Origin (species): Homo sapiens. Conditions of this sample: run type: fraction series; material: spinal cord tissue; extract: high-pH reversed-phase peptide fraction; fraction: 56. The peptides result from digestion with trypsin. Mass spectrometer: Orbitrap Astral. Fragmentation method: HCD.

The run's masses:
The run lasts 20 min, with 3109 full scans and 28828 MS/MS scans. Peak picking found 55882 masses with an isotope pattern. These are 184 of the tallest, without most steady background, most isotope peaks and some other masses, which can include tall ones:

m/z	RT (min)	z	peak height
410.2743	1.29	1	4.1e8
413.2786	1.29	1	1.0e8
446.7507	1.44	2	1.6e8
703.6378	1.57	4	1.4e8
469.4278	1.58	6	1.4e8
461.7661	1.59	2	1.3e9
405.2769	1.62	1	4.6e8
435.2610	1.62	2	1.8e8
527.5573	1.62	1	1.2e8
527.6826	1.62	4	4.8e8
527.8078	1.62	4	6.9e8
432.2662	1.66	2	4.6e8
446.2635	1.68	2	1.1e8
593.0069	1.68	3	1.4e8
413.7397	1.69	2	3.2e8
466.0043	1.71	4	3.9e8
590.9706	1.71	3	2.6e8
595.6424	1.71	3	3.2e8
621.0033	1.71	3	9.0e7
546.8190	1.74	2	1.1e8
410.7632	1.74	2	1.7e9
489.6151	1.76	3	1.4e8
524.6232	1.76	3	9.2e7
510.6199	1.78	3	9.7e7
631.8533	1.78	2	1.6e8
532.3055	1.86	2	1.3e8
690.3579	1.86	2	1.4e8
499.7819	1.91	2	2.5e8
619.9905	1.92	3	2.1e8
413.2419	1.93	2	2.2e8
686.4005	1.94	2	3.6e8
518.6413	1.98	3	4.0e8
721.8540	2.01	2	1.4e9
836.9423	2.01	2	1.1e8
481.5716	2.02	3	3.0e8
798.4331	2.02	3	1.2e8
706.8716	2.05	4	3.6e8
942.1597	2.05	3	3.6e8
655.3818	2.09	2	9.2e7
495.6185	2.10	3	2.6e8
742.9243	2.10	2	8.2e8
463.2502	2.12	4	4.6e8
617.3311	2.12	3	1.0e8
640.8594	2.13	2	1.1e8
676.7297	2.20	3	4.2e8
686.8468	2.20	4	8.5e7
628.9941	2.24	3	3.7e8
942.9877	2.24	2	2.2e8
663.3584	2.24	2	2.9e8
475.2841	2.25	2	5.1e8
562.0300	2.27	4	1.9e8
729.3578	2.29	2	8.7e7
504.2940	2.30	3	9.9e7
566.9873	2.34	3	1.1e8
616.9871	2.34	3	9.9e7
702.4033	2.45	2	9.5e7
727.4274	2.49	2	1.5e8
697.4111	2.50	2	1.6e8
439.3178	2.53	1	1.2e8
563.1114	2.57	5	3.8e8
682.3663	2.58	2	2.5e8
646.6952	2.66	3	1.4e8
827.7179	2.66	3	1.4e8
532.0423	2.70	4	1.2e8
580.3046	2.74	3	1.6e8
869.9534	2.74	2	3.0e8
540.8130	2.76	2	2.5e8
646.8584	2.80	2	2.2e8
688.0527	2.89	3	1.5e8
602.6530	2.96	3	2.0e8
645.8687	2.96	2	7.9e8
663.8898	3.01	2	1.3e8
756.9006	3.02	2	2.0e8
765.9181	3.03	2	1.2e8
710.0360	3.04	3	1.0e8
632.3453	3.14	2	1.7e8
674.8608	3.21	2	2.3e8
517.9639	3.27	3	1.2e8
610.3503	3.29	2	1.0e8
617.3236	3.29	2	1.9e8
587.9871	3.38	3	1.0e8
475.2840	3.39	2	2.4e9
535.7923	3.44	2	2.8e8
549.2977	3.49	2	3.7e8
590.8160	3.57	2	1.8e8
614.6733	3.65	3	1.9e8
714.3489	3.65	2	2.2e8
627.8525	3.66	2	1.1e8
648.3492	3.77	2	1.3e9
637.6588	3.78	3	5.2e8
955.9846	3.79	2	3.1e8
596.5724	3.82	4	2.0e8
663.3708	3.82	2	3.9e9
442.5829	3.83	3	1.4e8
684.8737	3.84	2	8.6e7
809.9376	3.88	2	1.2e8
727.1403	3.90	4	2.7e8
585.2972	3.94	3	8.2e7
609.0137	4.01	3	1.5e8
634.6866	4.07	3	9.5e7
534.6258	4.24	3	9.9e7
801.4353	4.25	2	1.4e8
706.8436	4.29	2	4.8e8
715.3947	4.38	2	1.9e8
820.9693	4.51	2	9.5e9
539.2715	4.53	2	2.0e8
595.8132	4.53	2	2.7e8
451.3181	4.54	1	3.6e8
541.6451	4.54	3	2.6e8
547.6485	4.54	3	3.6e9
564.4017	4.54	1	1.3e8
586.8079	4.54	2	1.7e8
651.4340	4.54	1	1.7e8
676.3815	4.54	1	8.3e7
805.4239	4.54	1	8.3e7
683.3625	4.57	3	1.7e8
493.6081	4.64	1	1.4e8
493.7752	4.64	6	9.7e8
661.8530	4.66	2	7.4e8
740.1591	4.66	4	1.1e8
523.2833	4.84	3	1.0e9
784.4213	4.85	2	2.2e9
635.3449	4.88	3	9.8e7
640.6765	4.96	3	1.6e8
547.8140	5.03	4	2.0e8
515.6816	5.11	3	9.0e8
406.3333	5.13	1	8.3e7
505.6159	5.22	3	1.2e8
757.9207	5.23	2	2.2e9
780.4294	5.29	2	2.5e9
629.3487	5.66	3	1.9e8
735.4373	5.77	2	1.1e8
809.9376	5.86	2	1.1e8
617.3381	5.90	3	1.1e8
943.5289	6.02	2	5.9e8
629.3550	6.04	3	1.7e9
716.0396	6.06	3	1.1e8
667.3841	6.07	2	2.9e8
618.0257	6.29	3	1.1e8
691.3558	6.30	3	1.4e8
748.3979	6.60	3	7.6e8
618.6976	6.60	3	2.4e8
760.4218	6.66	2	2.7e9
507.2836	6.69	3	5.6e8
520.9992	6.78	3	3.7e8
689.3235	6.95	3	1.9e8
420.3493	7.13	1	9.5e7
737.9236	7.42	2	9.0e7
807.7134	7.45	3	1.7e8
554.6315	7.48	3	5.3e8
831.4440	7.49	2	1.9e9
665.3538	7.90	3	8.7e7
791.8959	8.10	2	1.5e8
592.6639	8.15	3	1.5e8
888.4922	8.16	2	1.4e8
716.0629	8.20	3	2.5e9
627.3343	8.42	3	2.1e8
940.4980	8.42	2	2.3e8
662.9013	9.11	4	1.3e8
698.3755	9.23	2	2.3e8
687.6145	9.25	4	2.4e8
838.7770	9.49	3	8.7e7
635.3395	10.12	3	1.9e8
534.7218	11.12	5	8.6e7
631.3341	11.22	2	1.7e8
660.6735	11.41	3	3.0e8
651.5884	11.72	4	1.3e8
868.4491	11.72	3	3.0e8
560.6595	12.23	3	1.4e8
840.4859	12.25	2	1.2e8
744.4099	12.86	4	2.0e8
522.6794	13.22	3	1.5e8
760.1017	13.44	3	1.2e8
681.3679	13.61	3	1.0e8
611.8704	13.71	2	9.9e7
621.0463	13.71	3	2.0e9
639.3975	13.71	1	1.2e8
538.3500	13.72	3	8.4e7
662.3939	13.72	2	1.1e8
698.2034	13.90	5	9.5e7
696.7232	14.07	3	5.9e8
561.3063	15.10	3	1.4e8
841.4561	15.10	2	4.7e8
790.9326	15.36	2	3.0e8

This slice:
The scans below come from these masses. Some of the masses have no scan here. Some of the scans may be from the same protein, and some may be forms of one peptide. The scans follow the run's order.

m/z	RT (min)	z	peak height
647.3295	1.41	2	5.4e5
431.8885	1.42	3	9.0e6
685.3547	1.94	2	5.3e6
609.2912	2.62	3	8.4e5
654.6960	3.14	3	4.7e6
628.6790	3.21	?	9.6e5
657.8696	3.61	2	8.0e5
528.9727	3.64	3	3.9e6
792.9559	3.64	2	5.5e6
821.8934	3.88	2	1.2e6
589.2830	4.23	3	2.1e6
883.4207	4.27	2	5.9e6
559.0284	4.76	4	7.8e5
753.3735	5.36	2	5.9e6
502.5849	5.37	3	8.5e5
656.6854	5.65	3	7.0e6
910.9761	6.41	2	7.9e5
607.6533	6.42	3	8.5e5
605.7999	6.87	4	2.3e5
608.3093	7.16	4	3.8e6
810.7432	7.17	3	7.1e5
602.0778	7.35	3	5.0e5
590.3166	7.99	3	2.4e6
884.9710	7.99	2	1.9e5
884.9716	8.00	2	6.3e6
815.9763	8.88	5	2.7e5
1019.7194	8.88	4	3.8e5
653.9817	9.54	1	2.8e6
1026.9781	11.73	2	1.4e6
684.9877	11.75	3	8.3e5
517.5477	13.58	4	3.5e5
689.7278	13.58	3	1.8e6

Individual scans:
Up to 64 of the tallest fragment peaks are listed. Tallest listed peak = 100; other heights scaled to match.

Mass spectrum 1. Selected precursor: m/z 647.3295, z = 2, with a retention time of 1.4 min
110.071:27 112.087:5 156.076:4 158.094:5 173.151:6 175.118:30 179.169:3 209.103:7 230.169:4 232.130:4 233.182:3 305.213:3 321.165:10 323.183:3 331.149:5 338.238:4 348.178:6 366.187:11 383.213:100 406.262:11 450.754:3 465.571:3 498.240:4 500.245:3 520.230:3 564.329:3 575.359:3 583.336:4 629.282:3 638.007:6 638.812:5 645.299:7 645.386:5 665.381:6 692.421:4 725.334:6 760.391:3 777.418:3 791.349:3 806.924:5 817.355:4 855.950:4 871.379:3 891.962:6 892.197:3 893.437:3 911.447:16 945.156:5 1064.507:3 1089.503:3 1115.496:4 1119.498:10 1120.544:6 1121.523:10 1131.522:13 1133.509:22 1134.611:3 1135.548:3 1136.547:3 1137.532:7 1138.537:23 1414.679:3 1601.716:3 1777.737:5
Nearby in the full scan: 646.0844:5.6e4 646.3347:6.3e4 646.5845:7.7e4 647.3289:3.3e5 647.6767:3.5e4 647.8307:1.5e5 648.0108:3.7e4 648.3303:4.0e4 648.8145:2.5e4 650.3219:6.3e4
Peak annotations: 175.12: y1, 383.21: y3, 498.24: y4, 629.28: y5, 817.36: y7, 406.26: b1, 564.33: b3, 665.38: b4, 911.45: b6, 158.09: y1-17, 366.19: y3-17, 871.38: y8-17, 893.44: b6-18, 638.81: prec-17(2+), 209.10: HA internal, 110.07: imm(H), 112.09: imm(R-17), 305.21: intact tag
Likeliest peptide: [TMTpro]-TASTMDHAR (99%)
Source protein: Myelin basic protein (MBP, P02686)

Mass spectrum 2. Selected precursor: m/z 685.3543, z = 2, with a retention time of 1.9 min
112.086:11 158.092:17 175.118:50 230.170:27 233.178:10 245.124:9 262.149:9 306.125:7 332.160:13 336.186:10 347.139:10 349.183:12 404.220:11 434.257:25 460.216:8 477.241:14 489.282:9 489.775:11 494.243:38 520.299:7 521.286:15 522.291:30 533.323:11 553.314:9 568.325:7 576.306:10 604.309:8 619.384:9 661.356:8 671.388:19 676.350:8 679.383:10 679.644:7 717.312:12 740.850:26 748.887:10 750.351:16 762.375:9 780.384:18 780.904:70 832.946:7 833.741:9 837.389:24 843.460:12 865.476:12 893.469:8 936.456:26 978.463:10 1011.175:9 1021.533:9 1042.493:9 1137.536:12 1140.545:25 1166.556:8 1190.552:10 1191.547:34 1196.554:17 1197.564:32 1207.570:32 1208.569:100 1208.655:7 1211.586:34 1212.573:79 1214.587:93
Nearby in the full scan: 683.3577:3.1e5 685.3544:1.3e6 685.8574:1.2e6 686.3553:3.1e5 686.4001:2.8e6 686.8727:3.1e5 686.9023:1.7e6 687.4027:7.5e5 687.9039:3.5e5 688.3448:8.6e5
Peak annotations: 175.12: y1, 262.15: y2, 349.18: y3, 477.24: y4, 750.35: y6, 837.39: y7, 936.46: y8, 434.26: b1, 533.32: b2, 780.38: b4, 893.47: b5, 1021.53: b6, 158.09: y1-17, 245.12: y2-17, 332.16: y3-17, 460.22: y4-17, 762.38: b4-18, 865.48: a5, 676.35: prec-18(2+), 347.14: VSC[Carbamidomethyl] internal, 112.09: imm(R-17)
Likeliest peptide: [TMTpro]-EVSC[Carbamidomethyl]LQSSR (99%)
Source protein: 2-5A-dependent ribonuclease (RNASEL, Q05823)

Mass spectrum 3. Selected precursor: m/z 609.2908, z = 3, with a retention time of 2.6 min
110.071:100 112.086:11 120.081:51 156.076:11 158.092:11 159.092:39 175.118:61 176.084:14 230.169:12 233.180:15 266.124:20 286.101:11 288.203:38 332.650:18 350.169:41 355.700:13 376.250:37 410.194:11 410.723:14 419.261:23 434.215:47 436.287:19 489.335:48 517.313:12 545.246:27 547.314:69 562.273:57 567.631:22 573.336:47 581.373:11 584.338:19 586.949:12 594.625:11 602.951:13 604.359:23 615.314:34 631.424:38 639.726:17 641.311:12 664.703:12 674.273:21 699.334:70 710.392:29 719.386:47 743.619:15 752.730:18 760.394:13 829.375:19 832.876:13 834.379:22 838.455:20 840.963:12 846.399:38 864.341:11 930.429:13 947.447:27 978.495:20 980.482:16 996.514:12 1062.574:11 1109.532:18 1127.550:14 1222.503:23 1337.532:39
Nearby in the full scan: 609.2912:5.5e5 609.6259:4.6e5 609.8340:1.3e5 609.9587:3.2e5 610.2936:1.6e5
Peak annotations: 175.12: y1, 434.22: y3, 562.27: y4, 699.33: y5, 350.17: y5(2+), 846.40: y6, 947.45: y7, 1222.50: y9, 1337.53: y10, 376.25: b1, 489.34: b2, 604.36: b3, 719.39: b4, 158.09: y1-17, 545.25: y4-17, 829.38: y6-17, 930.43: y7-17, 266.12: HQ internal, 110.07: imm(H), 112.09: imm(R-17), 120.08: imm(F)
Likeliest peptide: [TMTpro]-AIDDC[Carbamidomethyl]TFHQC[Carbamidomethyl]VR (99%)
Source protein: AP-2 complex subunit mu (AP2M1, Q96CW1)

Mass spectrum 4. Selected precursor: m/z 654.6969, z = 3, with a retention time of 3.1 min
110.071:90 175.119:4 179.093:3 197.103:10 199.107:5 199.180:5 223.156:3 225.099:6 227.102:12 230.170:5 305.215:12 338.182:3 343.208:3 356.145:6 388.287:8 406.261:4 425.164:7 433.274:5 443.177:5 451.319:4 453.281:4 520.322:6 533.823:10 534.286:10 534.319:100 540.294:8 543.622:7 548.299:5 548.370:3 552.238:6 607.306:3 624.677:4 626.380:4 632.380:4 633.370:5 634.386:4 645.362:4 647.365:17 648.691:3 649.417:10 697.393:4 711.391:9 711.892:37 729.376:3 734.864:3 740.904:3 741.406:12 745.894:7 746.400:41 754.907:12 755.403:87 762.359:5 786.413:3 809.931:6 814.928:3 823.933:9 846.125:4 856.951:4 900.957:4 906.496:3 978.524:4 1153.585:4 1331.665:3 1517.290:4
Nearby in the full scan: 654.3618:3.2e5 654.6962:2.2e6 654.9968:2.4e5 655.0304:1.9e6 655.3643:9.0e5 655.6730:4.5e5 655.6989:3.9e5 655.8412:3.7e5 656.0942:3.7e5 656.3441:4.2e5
Peak annotations: 453.28: y4, 548.30: b2, 534.32: b4(2+), 647.37: b6(2+), 711.89: b7(2+), 755.40: b8(2+), 823.93: b9(2+), 746.40: b8-18(2+), 814.93: b9-18(2+), 406.26: a1, 648.69: prec-18(3+), 197.10: SH-28 internal, 199.11: PE-28 internal, 225.10: SH internal, 227.10: PE internal, 338.18: SHL internal, 356.15: PEE internal, 443.18: PEES internal, 634.39: NSK[TMTpro] internal, 110.07: imm(H), 305.22: intact tag
Likeliest peptide: [TMTpro]-ENSK[TMTpro]PEESHLLA (90%)
Source protein: Proenkephalin-A (PENK, P01210)

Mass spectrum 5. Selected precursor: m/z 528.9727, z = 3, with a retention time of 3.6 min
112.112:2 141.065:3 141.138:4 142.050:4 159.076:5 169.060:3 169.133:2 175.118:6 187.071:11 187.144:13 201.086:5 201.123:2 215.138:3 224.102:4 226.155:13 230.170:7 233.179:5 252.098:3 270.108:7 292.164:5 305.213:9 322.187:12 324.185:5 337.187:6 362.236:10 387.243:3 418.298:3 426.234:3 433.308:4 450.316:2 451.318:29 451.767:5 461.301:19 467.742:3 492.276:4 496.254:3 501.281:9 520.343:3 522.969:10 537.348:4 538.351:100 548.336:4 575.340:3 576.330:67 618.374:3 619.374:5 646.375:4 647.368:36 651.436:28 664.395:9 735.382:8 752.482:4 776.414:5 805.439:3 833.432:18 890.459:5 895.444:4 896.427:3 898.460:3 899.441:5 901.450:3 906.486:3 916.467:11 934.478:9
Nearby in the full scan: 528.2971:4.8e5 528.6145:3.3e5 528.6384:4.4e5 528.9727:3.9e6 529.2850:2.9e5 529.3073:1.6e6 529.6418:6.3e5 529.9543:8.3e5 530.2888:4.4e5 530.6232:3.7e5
Peak annotations: 451.32: y1, 538.35: y2, 651.44: y3, 752.48: y4, 362.24: b1, 461.30: b2, 576.33: b3, 647.37: b4, 776.41: b5, 833.43: b6, 934.48: b7, 520.34: y2-18, 916.47: b7-18, 433.31: a2, 548.34: a3, 619.37: a4, 805.44: a6, 906.49: a7, 522.97: prec-18(3+), 141.07: GT-18 internal, 159.08: GT internal, 187.07: DA internal, 187.14: TL-28 internal, 201.09: AQ[Deamidated] internal, 201.12: LS internal, 215.14: TL internal, 305.21: intact tag
Likeliest peptide: [TMTpro]-GVDAQ[Deamidated]GTLSK[TMTpro] (99%)
Source protein: Myelin basic protein (MBP, P02686)

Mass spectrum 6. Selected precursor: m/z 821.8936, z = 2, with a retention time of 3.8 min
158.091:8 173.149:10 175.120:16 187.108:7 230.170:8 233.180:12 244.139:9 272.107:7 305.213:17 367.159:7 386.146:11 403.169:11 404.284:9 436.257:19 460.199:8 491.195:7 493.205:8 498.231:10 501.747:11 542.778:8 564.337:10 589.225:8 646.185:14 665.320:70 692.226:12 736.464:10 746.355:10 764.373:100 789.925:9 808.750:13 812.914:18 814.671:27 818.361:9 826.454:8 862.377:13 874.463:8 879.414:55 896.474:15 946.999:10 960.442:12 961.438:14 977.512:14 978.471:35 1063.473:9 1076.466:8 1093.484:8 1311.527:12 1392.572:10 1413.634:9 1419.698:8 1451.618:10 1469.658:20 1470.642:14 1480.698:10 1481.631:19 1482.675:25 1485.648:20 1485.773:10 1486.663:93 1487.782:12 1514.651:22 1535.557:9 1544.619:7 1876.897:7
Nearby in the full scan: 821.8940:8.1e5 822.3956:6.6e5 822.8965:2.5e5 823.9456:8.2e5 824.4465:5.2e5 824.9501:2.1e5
Peak annotations: 175.12: y1, 764.37: y7, 1093.48: y10, 436.26: b1, 665.32: b3, 879.41: b5, 978.47: b6, 158.09: y1-17, 403.17: y3-17, 746.36: y7-18, 960.44: y9-18, 961.44: y9-17, 1076.47: y10-17, 862.38: b5-17, 1451.62: b11-17, 305.21: intact tag
Likeliest peptide: [TMTpro]-MNDVDVSGTMNR (99%)
Source protein: Heat shock 70 kDa protein 4 (HSPA4, P34932)

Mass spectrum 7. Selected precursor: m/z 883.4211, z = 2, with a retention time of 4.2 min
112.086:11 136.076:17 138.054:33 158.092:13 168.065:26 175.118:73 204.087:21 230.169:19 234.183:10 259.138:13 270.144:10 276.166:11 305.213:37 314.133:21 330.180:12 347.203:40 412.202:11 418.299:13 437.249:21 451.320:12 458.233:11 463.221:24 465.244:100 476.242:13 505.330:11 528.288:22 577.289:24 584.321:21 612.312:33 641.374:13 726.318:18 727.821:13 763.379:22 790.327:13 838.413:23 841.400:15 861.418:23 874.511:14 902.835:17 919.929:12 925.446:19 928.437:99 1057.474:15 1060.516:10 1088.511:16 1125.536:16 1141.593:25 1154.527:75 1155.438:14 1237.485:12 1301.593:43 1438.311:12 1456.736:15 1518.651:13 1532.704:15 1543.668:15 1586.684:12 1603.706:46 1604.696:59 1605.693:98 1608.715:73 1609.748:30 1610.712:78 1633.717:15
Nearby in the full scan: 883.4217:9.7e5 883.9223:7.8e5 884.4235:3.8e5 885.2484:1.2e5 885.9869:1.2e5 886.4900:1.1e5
Peak annotations: 175.12: y1, 276.17: y2, 347.20: y3, 476.24: y4, 577.29: y5, 841.40: y7, 928.44: y8, 1057.47: y9, 1154.53: y10, 1301.59: y11, 465.24: b1, 612.31: b2, 838.41: b4, 925.45: b5, 1088.51: b6, 158.09: y1-17, 259.14: y2-17, 330.18: y3-17, 458.23: y4-18, 412.20: y7-18(2+), 437.25: a1, 584.32: a2, 314.13: PES internal, 112.09: imm(R-17), 136.08: imm(Y), 305.21: intact tag
Likeliest peptide: [TMTpro]-C[Carbamidomethyl]FPESYTTEATR (99%)
Source protein: Bleomycin hydrolase (BLMH, Q13867)

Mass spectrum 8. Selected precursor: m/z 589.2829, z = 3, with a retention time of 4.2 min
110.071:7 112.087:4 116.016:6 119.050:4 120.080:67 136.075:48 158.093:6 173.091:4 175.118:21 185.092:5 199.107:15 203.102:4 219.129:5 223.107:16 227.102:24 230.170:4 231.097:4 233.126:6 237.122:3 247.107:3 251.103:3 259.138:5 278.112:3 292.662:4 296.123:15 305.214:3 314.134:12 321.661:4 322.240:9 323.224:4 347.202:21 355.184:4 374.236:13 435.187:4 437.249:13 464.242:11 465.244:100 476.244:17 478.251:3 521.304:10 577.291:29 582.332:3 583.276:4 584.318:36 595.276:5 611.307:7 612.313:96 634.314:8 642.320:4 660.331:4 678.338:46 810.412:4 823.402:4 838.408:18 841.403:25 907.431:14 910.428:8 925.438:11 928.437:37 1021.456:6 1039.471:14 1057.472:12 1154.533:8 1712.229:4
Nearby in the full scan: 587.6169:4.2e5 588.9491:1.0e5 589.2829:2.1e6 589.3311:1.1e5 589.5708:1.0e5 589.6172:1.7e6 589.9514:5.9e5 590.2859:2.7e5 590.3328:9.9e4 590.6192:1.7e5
Same neutral mass as scan 7, in a different charge state and at about the same time. The peaks in common include scan 7's y1, y3, y4, y5, y7, y8, y9 and y10.
Peak annotations: 175.12: y1, 347.20: y3, 476.24: y4, 577.29: y5, 678.34: y6, 841.40: y7, 928.44: y8, 1057.47: y9, 1154.53: y10, 465.24: b1, 612.31: b2, 838.41: b4, 925.44: b5, 158.09: y1-17, 259.14: y2-17, 660.33: y6-18, 823.40: y7-18, 910.43: y8-18, 1039.47: y9-18, 907.43: b5-18, 437.25: a1, 584.32: a2, 810.41: a4, 583.28: prec-18(3+), 173.09: AT internal, 185.09: TT-18 internal, 199.11: PE-28 internal, 203.10: TT internal, 223.11: SY-28 internal, 227.10: PE internal, 231.10: TE internal, 251.10: SY internal, 296.12: PES-18 internal, 314.13: PES internal, 112.09: imm(R-17), 120.08: imm(F), 136.08: imm(Y), 305.21: intact tag
Likeliest peptide: [TMTpro]-C[Carbamidomethyl]FPESYTTEATR (99%)
Source protein: Bleomycin hydrolase (BLMH, Q13867)

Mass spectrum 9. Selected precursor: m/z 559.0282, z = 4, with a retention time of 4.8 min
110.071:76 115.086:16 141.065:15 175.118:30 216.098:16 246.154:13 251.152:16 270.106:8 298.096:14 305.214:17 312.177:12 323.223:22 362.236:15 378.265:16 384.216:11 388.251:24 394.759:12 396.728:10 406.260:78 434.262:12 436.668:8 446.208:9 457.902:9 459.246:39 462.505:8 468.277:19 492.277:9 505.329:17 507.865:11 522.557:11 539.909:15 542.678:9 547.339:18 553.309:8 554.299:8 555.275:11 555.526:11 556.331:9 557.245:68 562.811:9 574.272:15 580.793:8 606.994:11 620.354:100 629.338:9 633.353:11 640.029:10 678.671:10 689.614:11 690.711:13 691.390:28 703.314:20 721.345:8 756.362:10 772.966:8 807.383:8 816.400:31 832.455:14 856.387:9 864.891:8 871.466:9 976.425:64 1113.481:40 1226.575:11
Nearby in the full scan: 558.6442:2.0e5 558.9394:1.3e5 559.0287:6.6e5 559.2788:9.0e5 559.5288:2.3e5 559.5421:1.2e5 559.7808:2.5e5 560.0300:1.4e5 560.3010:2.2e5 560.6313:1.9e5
Peak annotations: 175.12: y1, 312.18: y2, 459.25: y3, 574.27: y4, 703.31: y5, 816.40: y6, 976.43: y7, 1113.48: y8, 557.25: y8(2+), 1226.58: y9, 721.35: y11(2+), 807.38: y13(2+), 864.89: y14(2+), 406.26: b1, 505.33: b2, 620.35: b3, 691.39: b4, 629.34: b9(2+), 856.39: y14-17(2+), 378.27: a1, 216.10: SQ internal, 251.15: IH internal, 298.10: HC[Carbamidomethyl] internal, 110.07: imm(H), 305.21: intact tag
Likeliest peptide: [TMTpro]-TVDATSQIHC[Carbamidomethyl]IEDFHR (99%)
Source protein: Thyroid receptor-interacting protein 6 (TRIP6, Q15654)

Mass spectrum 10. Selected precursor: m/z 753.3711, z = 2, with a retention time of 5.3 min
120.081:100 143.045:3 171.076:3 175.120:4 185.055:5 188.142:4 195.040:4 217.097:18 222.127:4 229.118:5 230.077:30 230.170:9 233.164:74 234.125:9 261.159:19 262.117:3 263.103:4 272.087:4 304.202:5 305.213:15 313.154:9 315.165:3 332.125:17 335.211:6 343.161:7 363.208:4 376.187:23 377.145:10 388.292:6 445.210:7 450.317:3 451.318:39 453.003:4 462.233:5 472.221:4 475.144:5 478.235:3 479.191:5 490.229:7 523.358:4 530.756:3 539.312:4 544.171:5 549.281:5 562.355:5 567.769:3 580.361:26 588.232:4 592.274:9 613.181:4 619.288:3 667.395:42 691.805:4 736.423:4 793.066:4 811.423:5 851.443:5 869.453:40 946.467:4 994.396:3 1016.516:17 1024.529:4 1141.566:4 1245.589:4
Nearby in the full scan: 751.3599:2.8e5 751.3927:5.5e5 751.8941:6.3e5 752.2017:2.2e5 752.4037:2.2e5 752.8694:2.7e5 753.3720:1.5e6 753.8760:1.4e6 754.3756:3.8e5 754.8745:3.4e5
Peak annotations: 451.32: y1, 580.36: y2, 667.40: y3, 869.45: y5, 1016.52: y6, 1245.59: y8, 261.16: b2, 376.19: b3, 490.23: b4, 562.36: y2-18, 736.42: y4-18, 851.44: y5-18, 472.22: b4-18, 619.29: b5-18, 233.16: a2, 462.23: a4, 229.12: LD internal, 230.08: DN internal, 234.13: NF-28 internal, 262.12: NF internal, 263.10: FD internal, 343.16: LDN internal, 377.15: DNF internal, 120.08: imm(F), 305.21: intact tag
Likeliest peptide: FLDNFDSSEK[TMTpro] (99%)
Source protein: Calcyphosin (CAPS, Q13938)

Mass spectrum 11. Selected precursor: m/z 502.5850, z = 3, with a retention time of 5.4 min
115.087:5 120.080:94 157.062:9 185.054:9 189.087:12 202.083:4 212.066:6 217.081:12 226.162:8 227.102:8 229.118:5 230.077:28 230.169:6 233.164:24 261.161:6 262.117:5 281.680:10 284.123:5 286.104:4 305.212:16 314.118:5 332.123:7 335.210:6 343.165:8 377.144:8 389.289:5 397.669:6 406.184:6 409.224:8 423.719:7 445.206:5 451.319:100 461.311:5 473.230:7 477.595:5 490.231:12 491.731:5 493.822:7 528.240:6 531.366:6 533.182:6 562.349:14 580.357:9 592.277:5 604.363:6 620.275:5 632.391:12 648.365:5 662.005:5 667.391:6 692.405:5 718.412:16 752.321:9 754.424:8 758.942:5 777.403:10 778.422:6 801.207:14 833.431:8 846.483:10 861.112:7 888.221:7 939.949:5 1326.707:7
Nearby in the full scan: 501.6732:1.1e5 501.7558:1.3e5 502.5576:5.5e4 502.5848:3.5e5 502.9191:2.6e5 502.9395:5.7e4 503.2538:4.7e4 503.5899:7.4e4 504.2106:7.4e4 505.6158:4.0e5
Same neutral mass as scan 10, at another charge and at about the same time. Shared peaks include that scan's b2, b4, y1, y2 and y3.
Peak annotations: 451.32: y1, 226.16: y1(2+), 580.36: y2, 667.39: y3, 754.42: y4, 261.16: b2, 490.23: b4, 752.32: b6, 562.35: y2-18, 281.68: y2-18(2+), 620.28: b5-17, 233.16: a2, 189.09: SE-28 internal, 202.08: DN-28 internal, 217.08: SE internal, 229.12: LD internal, 230.08: DN internal, 262.12: NF internal, 377.14: DNF internal, 120.08: imm(F), 305.21: intact tag
Likeliest peptide: FLDNFDSSEK[TMTpro] (99%)
Source protein: Calcyphosin (CAPS, Q13938)

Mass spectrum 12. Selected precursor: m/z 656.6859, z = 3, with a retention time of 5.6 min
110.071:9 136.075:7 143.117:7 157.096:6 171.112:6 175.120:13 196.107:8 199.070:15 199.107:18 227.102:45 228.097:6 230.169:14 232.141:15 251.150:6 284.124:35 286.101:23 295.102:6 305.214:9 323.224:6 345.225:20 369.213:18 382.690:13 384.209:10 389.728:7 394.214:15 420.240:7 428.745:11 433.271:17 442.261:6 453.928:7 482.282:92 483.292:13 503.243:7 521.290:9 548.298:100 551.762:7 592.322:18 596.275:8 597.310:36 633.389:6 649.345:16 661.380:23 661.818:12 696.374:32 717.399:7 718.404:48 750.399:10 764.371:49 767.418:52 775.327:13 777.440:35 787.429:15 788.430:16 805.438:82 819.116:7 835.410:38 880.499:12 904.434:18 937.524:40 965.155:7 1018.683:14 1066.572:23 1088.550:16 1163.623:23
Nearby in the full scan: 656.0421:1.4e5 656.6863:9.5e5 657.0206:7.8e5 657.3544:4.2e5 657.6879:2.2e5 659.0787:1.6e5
Peak annotations: 175.12: y1, 232.14: y2, 345.23: y3, 482.28: y4, 597.31: y5, 696.37: y6, 767.42: y7, 384.21: y7(2+), 880.50: y8, 937.52: y9, 1066.57: y10, 1163.62: y11, 433.27: b1, 548.30: b2, 661.38: b3, 718.40: b4, 805.44: b5, 1088.55: b8, 750.40: y7-17, 787.43: b5-18, 633.39: a3, 777.44: a5, 143.12: LG-28 internal, 171.11: LG internal, 199.11: PE-28 internal, 227.10: PE internal, 251.15: HL internal, 284.12: PEG internal, 110.07: imm(H), 305.21: intact tag
Likeliest peptide: [TMTpro]-QDLGSPEGIAVDHLGR (99%)
Source protein: Nidogen-1 (NID1, P14543)

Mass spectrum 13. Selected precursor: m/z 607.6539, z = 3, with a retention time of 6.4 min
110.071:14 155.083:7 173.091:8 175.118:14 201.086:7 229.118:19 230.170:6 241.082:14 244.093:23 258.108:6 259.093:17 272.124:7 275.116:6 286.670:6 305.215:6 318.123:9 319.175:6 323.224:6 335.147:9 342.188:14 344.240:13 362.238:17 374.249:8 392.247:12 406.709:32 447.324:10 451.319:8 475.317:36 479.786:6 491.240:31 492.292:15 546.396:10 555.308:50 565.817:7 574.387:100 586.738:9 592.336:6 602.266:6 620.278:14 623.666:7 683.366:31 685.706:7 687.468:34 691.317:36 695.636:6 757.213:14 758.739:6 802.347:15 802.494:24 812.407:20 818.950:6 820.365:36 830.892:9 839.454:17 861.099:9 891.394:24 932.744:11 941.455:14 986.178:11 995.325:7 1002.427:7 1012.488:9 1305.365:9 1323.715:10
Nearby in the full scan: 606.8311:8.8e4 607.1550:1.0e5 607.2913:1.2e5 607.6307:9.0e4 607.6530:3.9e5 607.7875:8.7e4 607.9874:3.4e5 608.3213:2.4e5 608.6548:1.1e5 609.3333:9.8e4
Peak annotations: 175.12: y1, 335.15: y2, 491.24: y4, 620.28: y5, 691.32: y6, 820.37: y7, 891.39: y8, 362.24: b1, 475.32: b2, 574.39: b3, 687.47: b4, 802.49: b5, 318.12: y2-17, 602.27: y5-18, 802.35: y7-18, 1002.43: y9-17, 447.32: a2, 546.40: a3, 173.09: AE-28 internal, 201.09: AE internal, 229.12: LD internal, 244.09: DQ internal, 258.11: AEG internal, 272.12: AEA internal, 305.22: intact tag
Likeliest peptide: [TMTpro]-GLVLDQAEAEGVC[Carbamidomethyl]R (99%)
Source protein: Calcyphosin (CAPS, Q13938)

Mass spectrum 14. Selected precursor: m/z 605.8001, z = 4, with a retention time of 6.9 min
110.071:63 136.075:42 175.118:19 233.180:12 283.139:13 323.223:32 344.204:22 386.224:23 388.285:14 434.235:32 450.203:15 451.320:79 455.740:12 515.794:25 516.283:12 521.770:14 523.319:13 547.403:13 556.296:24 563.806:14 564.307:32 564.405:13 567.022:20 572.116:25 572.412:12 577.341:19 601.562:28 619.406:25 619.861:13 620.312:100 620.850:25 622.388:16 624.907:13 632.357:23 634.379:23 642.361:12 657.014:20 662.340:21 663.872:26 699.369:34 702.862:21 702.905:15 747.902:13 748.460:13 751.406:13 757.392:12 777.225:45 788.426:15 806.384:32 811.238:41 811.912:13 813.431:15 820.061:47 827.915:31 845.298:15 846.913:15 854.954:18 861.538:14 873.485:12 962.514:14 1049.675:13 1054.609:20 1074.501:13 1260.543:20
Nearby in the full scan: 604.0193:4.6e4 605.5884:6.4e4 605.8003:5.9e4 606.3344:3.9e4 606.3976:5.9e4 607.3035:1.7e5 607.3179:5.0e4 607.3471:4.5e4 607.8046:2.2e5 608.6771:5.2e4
Peak annotations: 175.12: y1, 620.31: y5, 806.38: y7, 634.38: b3, 386.22: b4(2+), 564.31: b7(2+), 620.85: b8(2+), 283.14: PGQ internal, 110.07: imm(H), 136.08: imm(Y)
Likeliest peptide: [TMTpro]-SELHIENLNMEADPGQYR (90%)
Source protein: Basigin (BSG, P35613)

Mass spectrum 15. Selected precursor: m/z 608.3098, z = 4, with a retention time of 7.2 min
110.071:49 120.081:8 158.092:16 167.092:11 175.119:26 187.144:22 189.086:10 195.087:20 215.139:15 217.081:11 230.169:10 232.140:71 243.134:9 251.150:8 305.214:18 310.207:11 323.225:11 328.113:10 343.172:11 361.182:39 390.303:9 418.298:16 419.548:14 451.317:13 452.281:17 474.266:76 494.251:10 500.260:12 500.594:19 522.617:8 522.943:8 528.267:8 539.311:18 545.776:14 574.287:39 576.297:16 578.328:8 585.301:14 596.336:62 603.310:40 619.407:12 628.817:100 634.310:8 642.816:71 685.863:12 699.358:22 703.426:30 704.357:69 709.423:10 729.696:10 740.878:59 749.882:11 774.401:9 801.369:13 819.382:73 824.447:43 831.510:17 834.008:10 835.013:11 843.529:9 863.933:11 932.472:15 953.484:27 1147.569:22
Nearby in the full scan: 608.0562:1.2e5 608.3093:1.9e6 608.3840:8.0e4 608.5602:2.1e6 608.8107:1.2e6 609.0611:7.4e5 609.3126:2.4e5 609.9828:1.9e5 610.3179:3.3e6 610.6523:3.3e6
Peak annotations: 175.12: y1, 232.14: y2, 361.18: y3, 474.27: y4, 603.31: y5, 704.36: y6, 819.38: y7, 932.47: y8, 452.28: b1, 539.31: b2, 596.34: b3, 709.42: b4, 824.45: b5, 953.48: b6, 545.78: b7(2+), 1147.57: b8, 574.29: b8(2+), 642.82: b9(2+), 699.36: b10(2+), 749.88: b11(2+), 500.26: b11(3+), 863.93: b13(2+), 576.30: b13(3+), 158.09: y1-17, 343.17: y3-18, 585.30: y5-18, 801.37: y7-18, 578.33: b3-18, 740.88: b11-18(2+), 167.09: HG-28 internal, 187.14: LT-28 internal, 189.09: DT-28 internal, 195.09: HG internal, 215.14: LT internal, 217.08: DT internal, 243.13: EL internal, 251.15: HL internal, 110.07: imm(H), 120.08: imm(F), 305.21: intact tag, 500.59: b11(3+) isotope
Likeliest peptide: [TMTpro]-FSGIDEHGHLTIDTELEGR (99%)
Source protein: Nidogen-1 (NID1, P14543)

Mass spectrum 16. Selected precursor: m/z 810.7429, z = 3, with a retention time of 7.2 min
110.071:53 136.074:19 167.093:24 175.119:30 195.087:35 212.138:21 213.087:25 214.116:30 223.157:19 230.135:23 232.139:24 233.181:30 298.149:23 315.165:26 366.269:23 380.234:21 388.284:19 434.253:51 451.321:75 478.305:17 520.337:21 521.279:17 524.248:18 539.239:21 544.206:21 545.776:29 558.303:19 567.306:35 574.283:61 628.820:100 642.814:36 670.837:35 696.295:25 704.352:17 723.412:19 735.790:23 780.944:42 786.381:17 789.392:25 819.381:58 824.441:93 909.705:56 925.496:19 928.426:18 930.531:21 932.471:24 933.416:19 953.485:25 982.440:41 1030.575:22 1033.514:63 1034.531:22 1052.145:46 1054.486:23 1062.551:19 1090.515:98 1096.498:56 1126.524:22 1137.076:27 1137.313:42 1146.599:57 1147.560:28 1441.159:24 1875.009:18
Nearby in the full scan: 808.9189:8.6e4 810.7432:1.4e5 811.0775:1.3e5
Same neutral mass as scan 15, at another charge and at about the same time. The peaks in common include scan 15's b8, b8(2+), b9(2+), y1, y2, y6, y7 and y8.
Peak annotations: 175.12: y1, 232.14: y2, 704.35: y6, 819.38: y7, 932.47: y8, 1033.51: y9, 1146.60: y10, 670.84: y12(2+), 824.44: b5, 953.49: b6, 545.78: b7(2+), 1147.56: b8, 574.28: b8(2+), 642.81: b9(2+), 925.50: a6, 110.07: imm(H)
Likeliest peptide: [TMTpro]-FSGIDEHGHLTIDTELEGR (99%)
Source protein: Nidogen-1 (NID1, P14543)

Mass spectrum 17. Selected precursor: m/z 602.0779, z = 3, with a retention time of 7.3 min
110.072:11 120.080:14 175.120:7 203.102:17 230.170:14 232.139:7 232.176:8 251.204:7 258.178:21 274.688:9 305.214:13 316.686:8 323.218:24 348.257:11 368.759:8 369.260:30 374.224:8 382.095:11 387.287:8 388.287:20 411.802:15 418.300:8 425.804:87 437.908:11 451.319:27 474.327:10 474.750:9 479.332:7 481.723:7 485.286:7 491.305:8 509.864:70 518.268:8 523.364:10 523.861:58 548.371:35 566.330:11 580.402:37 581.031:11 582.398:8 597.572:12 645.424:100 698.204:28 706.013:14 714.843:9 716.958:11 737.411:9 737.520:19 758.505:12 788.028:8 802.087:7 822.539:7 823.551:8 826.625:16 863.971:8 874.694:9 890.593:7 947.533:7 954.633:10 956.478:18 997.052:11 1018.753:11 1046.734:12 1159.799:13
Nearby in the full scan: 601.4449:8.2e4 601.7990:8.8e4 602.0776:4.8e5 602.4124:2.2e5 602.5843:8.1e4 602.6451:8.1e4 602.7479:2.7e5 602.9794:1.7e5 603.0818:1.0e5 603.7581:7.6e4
Peak annotations: 451.32: y1, 548.37: y2, 274.69: y2(2+), 645.42: y3, 323.22: y3(2+), 758.51: y4, 954.63: y6, 737.52: b1, 369.26: b1(2+), 425.80: b2(2+), 474.33: b3(2+), 1046.73: b4, 523.86: b4(2+), 1159.80: b5, 580.40: b5(2+), 305.21: intact tag
Likeliest peptide: [TMTpro]-K[TMTpro]LPVLPPK[TMTpro] (99%)
Source protein: Mimecan (OGN, P20774)

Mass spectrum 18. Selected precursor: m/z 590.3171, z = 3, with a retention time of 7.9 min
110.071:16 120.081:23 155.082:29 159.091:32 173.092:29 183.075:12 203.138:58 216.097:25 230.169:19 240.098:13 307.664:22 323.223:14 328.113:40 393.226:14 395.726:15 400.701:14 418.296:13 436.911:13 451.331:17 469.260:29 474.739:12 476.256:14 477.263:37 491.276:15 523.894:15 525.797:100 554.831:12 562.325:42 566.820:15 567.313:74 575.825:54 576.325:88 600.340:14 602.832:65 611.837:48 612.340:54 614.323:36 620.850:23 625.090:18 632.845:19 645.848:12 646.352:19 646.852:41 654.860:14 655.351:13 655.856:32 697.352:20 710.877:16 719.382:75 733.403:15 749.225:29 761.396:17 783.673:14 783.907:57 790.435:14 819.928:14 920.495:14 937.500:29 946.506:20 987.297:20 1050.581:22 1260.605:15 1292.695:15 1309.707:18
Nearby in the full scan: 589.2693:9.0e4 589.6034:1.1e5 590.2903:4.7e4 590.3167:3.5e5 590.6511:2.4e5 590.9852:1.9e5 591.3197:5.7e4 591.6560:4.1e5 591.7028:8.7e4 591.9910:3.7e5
Peak annotations: 203.14: y2, 790.44: b4, 395.73: b4(2+), 937.50: b5, 469.26: b5(2+), 1050.58: b6, 525.80: b6(2+), 576.33: b7(2+), 611.84: b8(2+), 1309.71: b9, 655.35: b9(2+), 719.38: b10(2+), 783.91: b11(2+), 567.31: b7-18(2+), 602.83: b8-18(2+), 1292.70: b9-17, 646.35: b9-18(2+), 646.85: b9-17(2+), 710.88: b10-17(2+), 155.08: TA-18 internal, 173.09: TA internal, 216.10: SQ internal, 120.08: imm(F), 612.34: b8(2+) isotope
Likeliest peptide: [TMTpro]-RAEEFLTASQEAL (99%)
Source protein: Serine/threonine-protein phosphatase 2A 56 kDa regulatory subunit delta isoform (PPP2R5D, Q14738)

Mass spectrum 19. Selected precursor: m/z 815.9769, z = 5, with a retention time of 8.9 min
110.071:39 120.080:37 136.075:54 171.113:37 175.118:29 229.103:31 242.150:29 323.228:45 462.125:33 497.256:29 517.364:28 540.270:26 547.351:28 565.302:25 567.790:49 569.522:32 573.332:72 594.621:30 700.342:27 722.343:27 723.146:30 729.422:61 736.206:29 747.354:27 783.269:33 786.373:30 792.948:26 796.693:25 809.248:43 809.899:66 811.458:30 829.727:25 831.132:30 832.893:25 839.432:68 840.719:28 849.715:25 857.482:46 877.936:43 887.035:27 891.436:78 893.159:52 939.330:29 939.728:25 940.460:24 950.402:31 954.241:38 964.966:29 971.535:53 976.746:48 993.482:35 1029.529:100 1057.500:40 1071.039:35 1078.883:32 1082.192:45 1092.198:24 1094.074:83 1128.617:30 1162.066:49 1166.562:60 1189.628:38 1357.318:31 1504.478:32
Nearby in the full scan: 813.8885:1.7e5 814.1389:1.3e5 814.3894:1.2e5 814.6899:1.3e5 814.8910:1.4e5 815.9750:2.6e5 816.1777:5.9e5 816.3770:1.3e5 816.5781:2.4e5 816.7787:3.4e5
Peak annotations: 175.12: y1, 573.33: y5, 729.42: y7, 857.48: y9, 1029.53: y11, 517.36: b2, 497.26: b11(3+), 809.90: b12(2+), 540.27: b12(3+), 891.44: b13(2+), 594.62: b13(3+), 964.97: b14(2+), 993.48: b15(2+), 1057.50: b16(2+), 796.69: b19(3+), 950.40: b23(3+), 567.79: b7-17(2+), 462.13: C[Carbamidomethyl]GED internal, 110.07: imm(H), 120.08: imm(F), 136.08: imm(Y)
Likeliest peptide: [TMTpro]-LVHDMNHPPSGEYFGQC[Carbamidomethyl]GGC[Carbamidomethyl]GEDVVGDGAGVVALDR (90%)
Source protein: Thyroid receptor-interacting protein 6 (TRIP6, Q15654)

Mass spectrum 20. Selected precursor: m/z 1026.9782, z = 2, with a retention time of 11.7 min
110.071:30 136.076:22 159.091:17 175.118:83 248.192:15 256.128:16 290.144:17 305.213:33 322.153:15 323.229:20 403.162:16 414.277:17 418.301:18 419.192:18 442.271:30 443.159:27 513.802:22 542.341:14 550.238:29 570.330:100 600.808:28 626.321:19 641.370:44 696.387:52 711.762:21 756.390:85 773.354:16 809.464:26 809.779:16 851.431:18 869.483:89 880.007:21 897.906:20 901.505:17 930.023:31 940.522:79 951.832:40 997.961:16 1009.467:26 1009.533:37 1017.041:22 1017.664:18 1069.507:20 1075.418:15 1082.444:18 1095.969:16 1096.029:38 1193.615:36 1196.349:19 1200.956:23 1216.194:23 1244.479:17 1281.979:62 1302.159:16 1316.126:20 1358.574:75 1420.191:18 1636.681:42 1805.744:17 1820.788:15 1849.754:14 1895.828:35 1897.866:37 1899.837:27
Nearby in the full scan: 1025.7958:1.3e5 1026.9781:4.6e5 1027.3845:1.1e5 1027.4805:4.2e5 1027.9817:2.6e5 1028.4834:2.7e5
Peak annotations: 175.12: y1, 290.14: y2, 419.19: y3, 550.24: y4, 1244.48: y9, 418.30: b1, 696.39: b3, 809.46: b4, 136.08: imm(Y), 159.09: imm(W), 305.21: intact tag
Likeliest peptide: [TMTpro]-LYDIYWSEEMEDR (99%)
Source protein: Ribonuclease inhibitor (RNH1, P13489)

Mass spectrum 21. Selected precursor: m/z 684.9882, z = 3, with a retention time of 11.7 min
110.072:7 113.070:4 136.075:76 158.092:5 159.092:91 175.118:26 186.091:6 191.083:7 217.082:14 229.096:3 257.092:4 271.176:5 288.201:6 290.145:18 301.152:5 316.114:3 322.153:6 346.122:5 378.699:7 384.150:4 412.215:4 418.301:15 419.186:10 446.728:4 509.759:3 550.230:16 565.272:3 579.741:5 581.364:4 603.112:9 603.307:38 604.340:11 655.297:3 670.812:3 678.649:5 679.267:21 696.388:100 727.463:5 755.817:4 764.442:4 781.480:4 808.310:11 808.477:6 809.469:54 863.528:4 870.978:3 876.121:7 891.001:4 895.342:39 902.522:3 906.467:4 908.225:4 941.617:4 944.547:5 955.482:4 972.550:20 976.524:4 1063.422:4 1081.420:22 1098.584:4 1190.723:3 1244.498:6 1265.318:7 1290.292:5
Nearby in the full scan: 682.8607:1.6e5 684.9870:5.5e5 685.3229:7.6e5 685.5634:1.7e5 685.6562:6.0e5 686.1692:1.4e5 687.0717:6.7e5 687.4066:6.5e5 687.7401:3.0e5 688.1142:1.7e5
Same neutral mass as scan 20, in a different charge state and at about the same time. Recurring here: that scan's b1, b3, b4, y1, y2, y3, y4 and y9.
Peak annotations: 175.12: y1, 290.15: y2, 419.19: y3, 550.23: y4, 679.27: y5, 808.31: y6, 895.34: y7, 1081.42: y8, 1244.50: y9, 418.30: b1, 581.36: b2, 696.39: b3, 809.47: b4, 158.09: y1-17, 1063.42: y8-18, 781.48: a4, 217.08: SE internal, 346.12: SEE internal, 136.08: imm(Y), 159.09: imm(W)
Likeliest peptide: [TMTpro]-LYDIYWSEEMEDR (99%)
Source protein: Ribonuclease inhibitor (RNH1, P13489)

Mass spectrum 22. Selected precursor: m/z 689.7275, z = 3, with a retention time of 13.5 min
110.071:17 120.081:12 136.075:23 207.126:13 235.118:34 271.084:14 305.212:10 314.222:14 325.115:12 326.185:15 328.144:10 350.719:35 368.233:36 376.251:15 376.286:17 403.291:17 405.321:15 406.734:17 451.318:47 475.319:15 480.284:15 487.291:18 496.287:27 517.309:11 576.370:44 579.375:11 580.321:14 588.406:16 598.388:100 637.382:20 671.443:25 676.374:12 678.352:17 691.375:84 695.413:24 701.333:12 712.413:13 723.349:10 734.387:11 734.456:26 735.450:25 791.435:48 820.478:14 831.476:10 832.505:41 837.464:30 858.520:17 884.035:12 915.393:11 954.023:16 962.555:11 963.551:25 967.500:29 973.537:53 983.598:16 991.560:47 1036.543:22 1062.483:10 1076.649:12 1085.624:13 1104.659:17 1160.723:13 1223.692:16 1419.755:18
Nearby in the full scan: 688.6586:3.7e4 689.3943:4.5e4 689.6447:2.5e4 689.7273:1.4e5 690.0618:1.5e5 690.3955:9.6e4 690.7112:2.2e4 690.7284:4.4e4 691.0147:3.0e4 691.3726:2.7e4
Peak annotations: 451.32: y1, 598.39: y2, 735.45: y3, 368.23: y3(2+), 832.51: y4, 963.55: y5, 695.41: y9(2+), 678.35: b4, 791.44: b5, 991.56: b7, 1104.66: b8, 973.54: b7-18, 376.29: a1, 1076.65: a8, 110.07: imm(H), 120.08: imm(F)
Likeliest peptide: [TMTpro]-VGGC[Carbamidomethyl]LLSLMPHFK[TMTpro] (99%)
Source protein: Rho guanine nucleotide exchange factor 6 (ARHGEF6, Q15052)

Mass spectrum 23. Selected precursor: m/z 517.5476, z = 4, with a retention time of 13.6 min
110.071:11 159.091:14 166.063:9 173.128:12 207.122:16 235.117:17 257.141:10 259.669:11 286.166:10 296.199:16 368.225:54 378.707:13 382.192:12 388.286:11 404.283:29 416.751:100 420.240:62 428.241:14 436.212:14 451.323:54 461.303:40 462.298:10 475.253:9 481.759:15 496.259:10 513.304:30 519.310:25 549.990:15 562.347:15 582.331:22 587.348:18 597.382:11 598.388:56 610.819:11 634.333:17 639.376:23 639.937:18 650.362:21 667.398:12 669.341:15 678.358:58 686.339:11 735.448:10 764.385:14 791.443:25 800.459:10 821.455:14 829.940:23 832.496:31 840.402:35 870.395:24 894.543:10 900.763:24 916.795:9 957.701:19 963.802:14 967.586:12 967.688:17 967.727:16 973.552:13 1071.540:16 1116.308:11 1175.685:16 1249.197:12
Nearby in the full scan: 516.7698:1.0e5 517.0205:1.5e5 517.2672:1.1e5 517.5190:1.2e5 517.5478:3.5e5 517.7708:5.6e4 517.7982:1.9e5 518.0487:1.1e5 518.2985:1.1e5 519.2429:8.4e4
Same neutral mass as scan 22, in a different charge state and at about the same time. Recurring here: that scan's b4, b5, y1, y2, y3, y3(2+) and y4.
Peak annotations: 451.32: y1, 598.39: y2, 735.45: y3, 368.23: y3(2+), 832.50: y4, 416.75: y4(2+), 582.33: y7(2+), 404.28: b1, 461.30: b2, 678.36: b4, 791.44: b5, 973.55: b7-18, 650.36: a4, 110.07: imm(H)
Likeliest peptide: [TMTpro]-VGGC[Carbamidomethyl]LLSLMPHFK[TMTpro] (99%)
Source protein: Rho guanine nucleotide exchange factor 6 (ARHGEF6, Q15052)

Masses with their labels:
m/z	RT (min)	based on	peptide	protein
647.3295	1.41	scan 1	[TMTpro]-TASTMDHAR	MBP
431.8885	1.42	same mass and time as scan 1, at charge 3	[TMTpro]-TASTMDHAR	MBP
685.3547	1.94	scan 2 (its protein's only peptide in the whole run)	[TMTpro]-EVSC[Carbamidomethyl]LQSSR	RNASEL (rests on one peptide)
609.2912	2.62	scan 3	[TMTpro]-AIDDC[Carbamidomethyl]TFHQC[Carbamidomethyl]VR	AP2M1
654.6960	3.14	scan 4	[TMTpro]-ENSK[TMTpro]PEESHLLA	PENK
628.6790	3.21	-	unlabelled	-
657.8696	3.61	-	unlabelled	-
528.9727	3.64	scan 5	[TMTpro]-GVDAQ[Deamidated]GTLSK[TMTpro]	MBP
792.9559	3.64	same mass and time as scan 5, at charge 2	[TMTpro]-GVDAQ[Deamidated]GTLSK[TMTpro]	MBP
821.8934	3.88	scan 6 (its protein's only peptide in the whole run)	[TMTpro]-MNDVDVSGTMNR	HSPA4 (rests on one peptide)
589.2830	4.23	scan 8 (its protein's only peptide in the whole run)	[TMTpro]-C[Carbamidomethyl]FPESYTTEATR	BLMH (rests on one peptide)
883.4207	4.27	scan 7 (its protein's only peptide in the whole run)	[TMTpro]-C[Carbamidomethyl]FPESYTTEATR	BLMH (rests on one peptide)
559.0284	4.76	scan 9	[TMTpro]-TVDATSQIHC[Carbamidomethyl]IEDFHR	TRIP6
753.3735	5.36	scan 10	FLDNFDSSEK[TMTpro]	CAPS
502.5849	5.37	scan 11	FLDNFDSSEK[TMTpro]	CAPS
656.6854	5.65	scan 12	[TMTpro]-QDLGSPEGIAVDHLGR	NID1
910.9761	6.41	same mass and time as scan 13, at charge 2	[TMTpro]-GLVLDQAEAEGVC[Carbamidomethyl]R	CAPS
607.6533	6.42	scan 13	[TMTpro]-GLVLDQAEAEGVC[Carbamidomethyl]R	CAPS
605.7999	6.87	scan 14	[TMTpro]-SELHIENLNMEADPGQYR	BSG
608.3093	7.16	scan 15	[TMTpro]-FSGIDEHGHLTIDTELEGR	NID1
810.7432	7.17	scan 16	[TMTpro]-FSGIDEHGHLTIDTELEGR	NID1
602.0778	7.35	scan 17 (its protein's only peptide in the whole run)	[TMTpro]-K[TMTpro]LPVLPPK[TMTpro]	OGN (rests on one peptide)
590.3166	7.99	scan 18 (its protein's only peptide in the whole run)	[TMTpro]-RAEEFLTASQEAL	PPP2R5D (rests on one peptide)
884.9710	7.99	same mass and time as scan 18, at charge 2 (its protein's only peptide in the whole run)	[TMTpro]-RAEEFLTASQEAL	PPP2R5D (rests on one peptide)
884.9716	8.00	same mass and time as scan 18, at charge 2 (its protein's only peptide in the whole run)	[TMTpro]-RAEEFLTASQEAL	PPP2R5D (rests on one peptide)
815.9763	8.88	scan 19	[TMTpro]-LVHDMNHPPSGEYFGQC[Carbamidomethyl]GGC[Carbamidomethyl]GEDVVGDGAGVVALDR	TRIP6
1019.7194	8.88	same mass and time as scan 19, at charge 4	[TMTpro]-LVHDMNHPPSGEYFGQC[Carbamidomethyl]GGC[Carbamidomethyl]GEDVVGDGAGVVALDR	TRIP6
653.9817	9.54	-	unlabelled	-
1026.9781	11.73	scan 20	[TMTpro]-LYDIYWSEEMEDR	RNH1
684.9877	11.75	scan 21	[TMTpro]-LYDIYWSEEMEDR	RNH1
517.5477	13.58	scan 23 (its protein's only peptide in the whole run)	[TMTpro]-VGGC[Carbamidomethyl]LLSLMPHFK[TMTpro]	ARHGEF6 (rests on one peptide)
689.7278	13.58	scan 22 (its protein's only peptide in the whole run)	[TMTpro]-VGGC[Carbamidomethyl]LLSLMPHFK[TMTpro]	ARHGEF6 (rests on one peptide)

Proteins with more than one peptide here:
- Scans 1 and 5: 2 peptides of Myelin basic protein (MBP, P02686). These scans cover residues 151-159 and 277-286 of its 304 residues.
- Scans 9 and 19: 2 peptides of Thyroid receptor-interacting protein 6 (TRIP6, Q15654). These scans cover residues 263-298 and 378-393 of its 476 residues.
- Scans 10, 11 and 13: 2 peptides of Calcyphosin (CAPS, Q13938). These scans cover residues 140-153 and 230-239 of its 275 residues.
- Scans 12, 15 and 16: 2 peptides of Nidogen-1 (NID1, P14543). These scans cover residues 537-555 and 1018-1033 of its 1247 residues.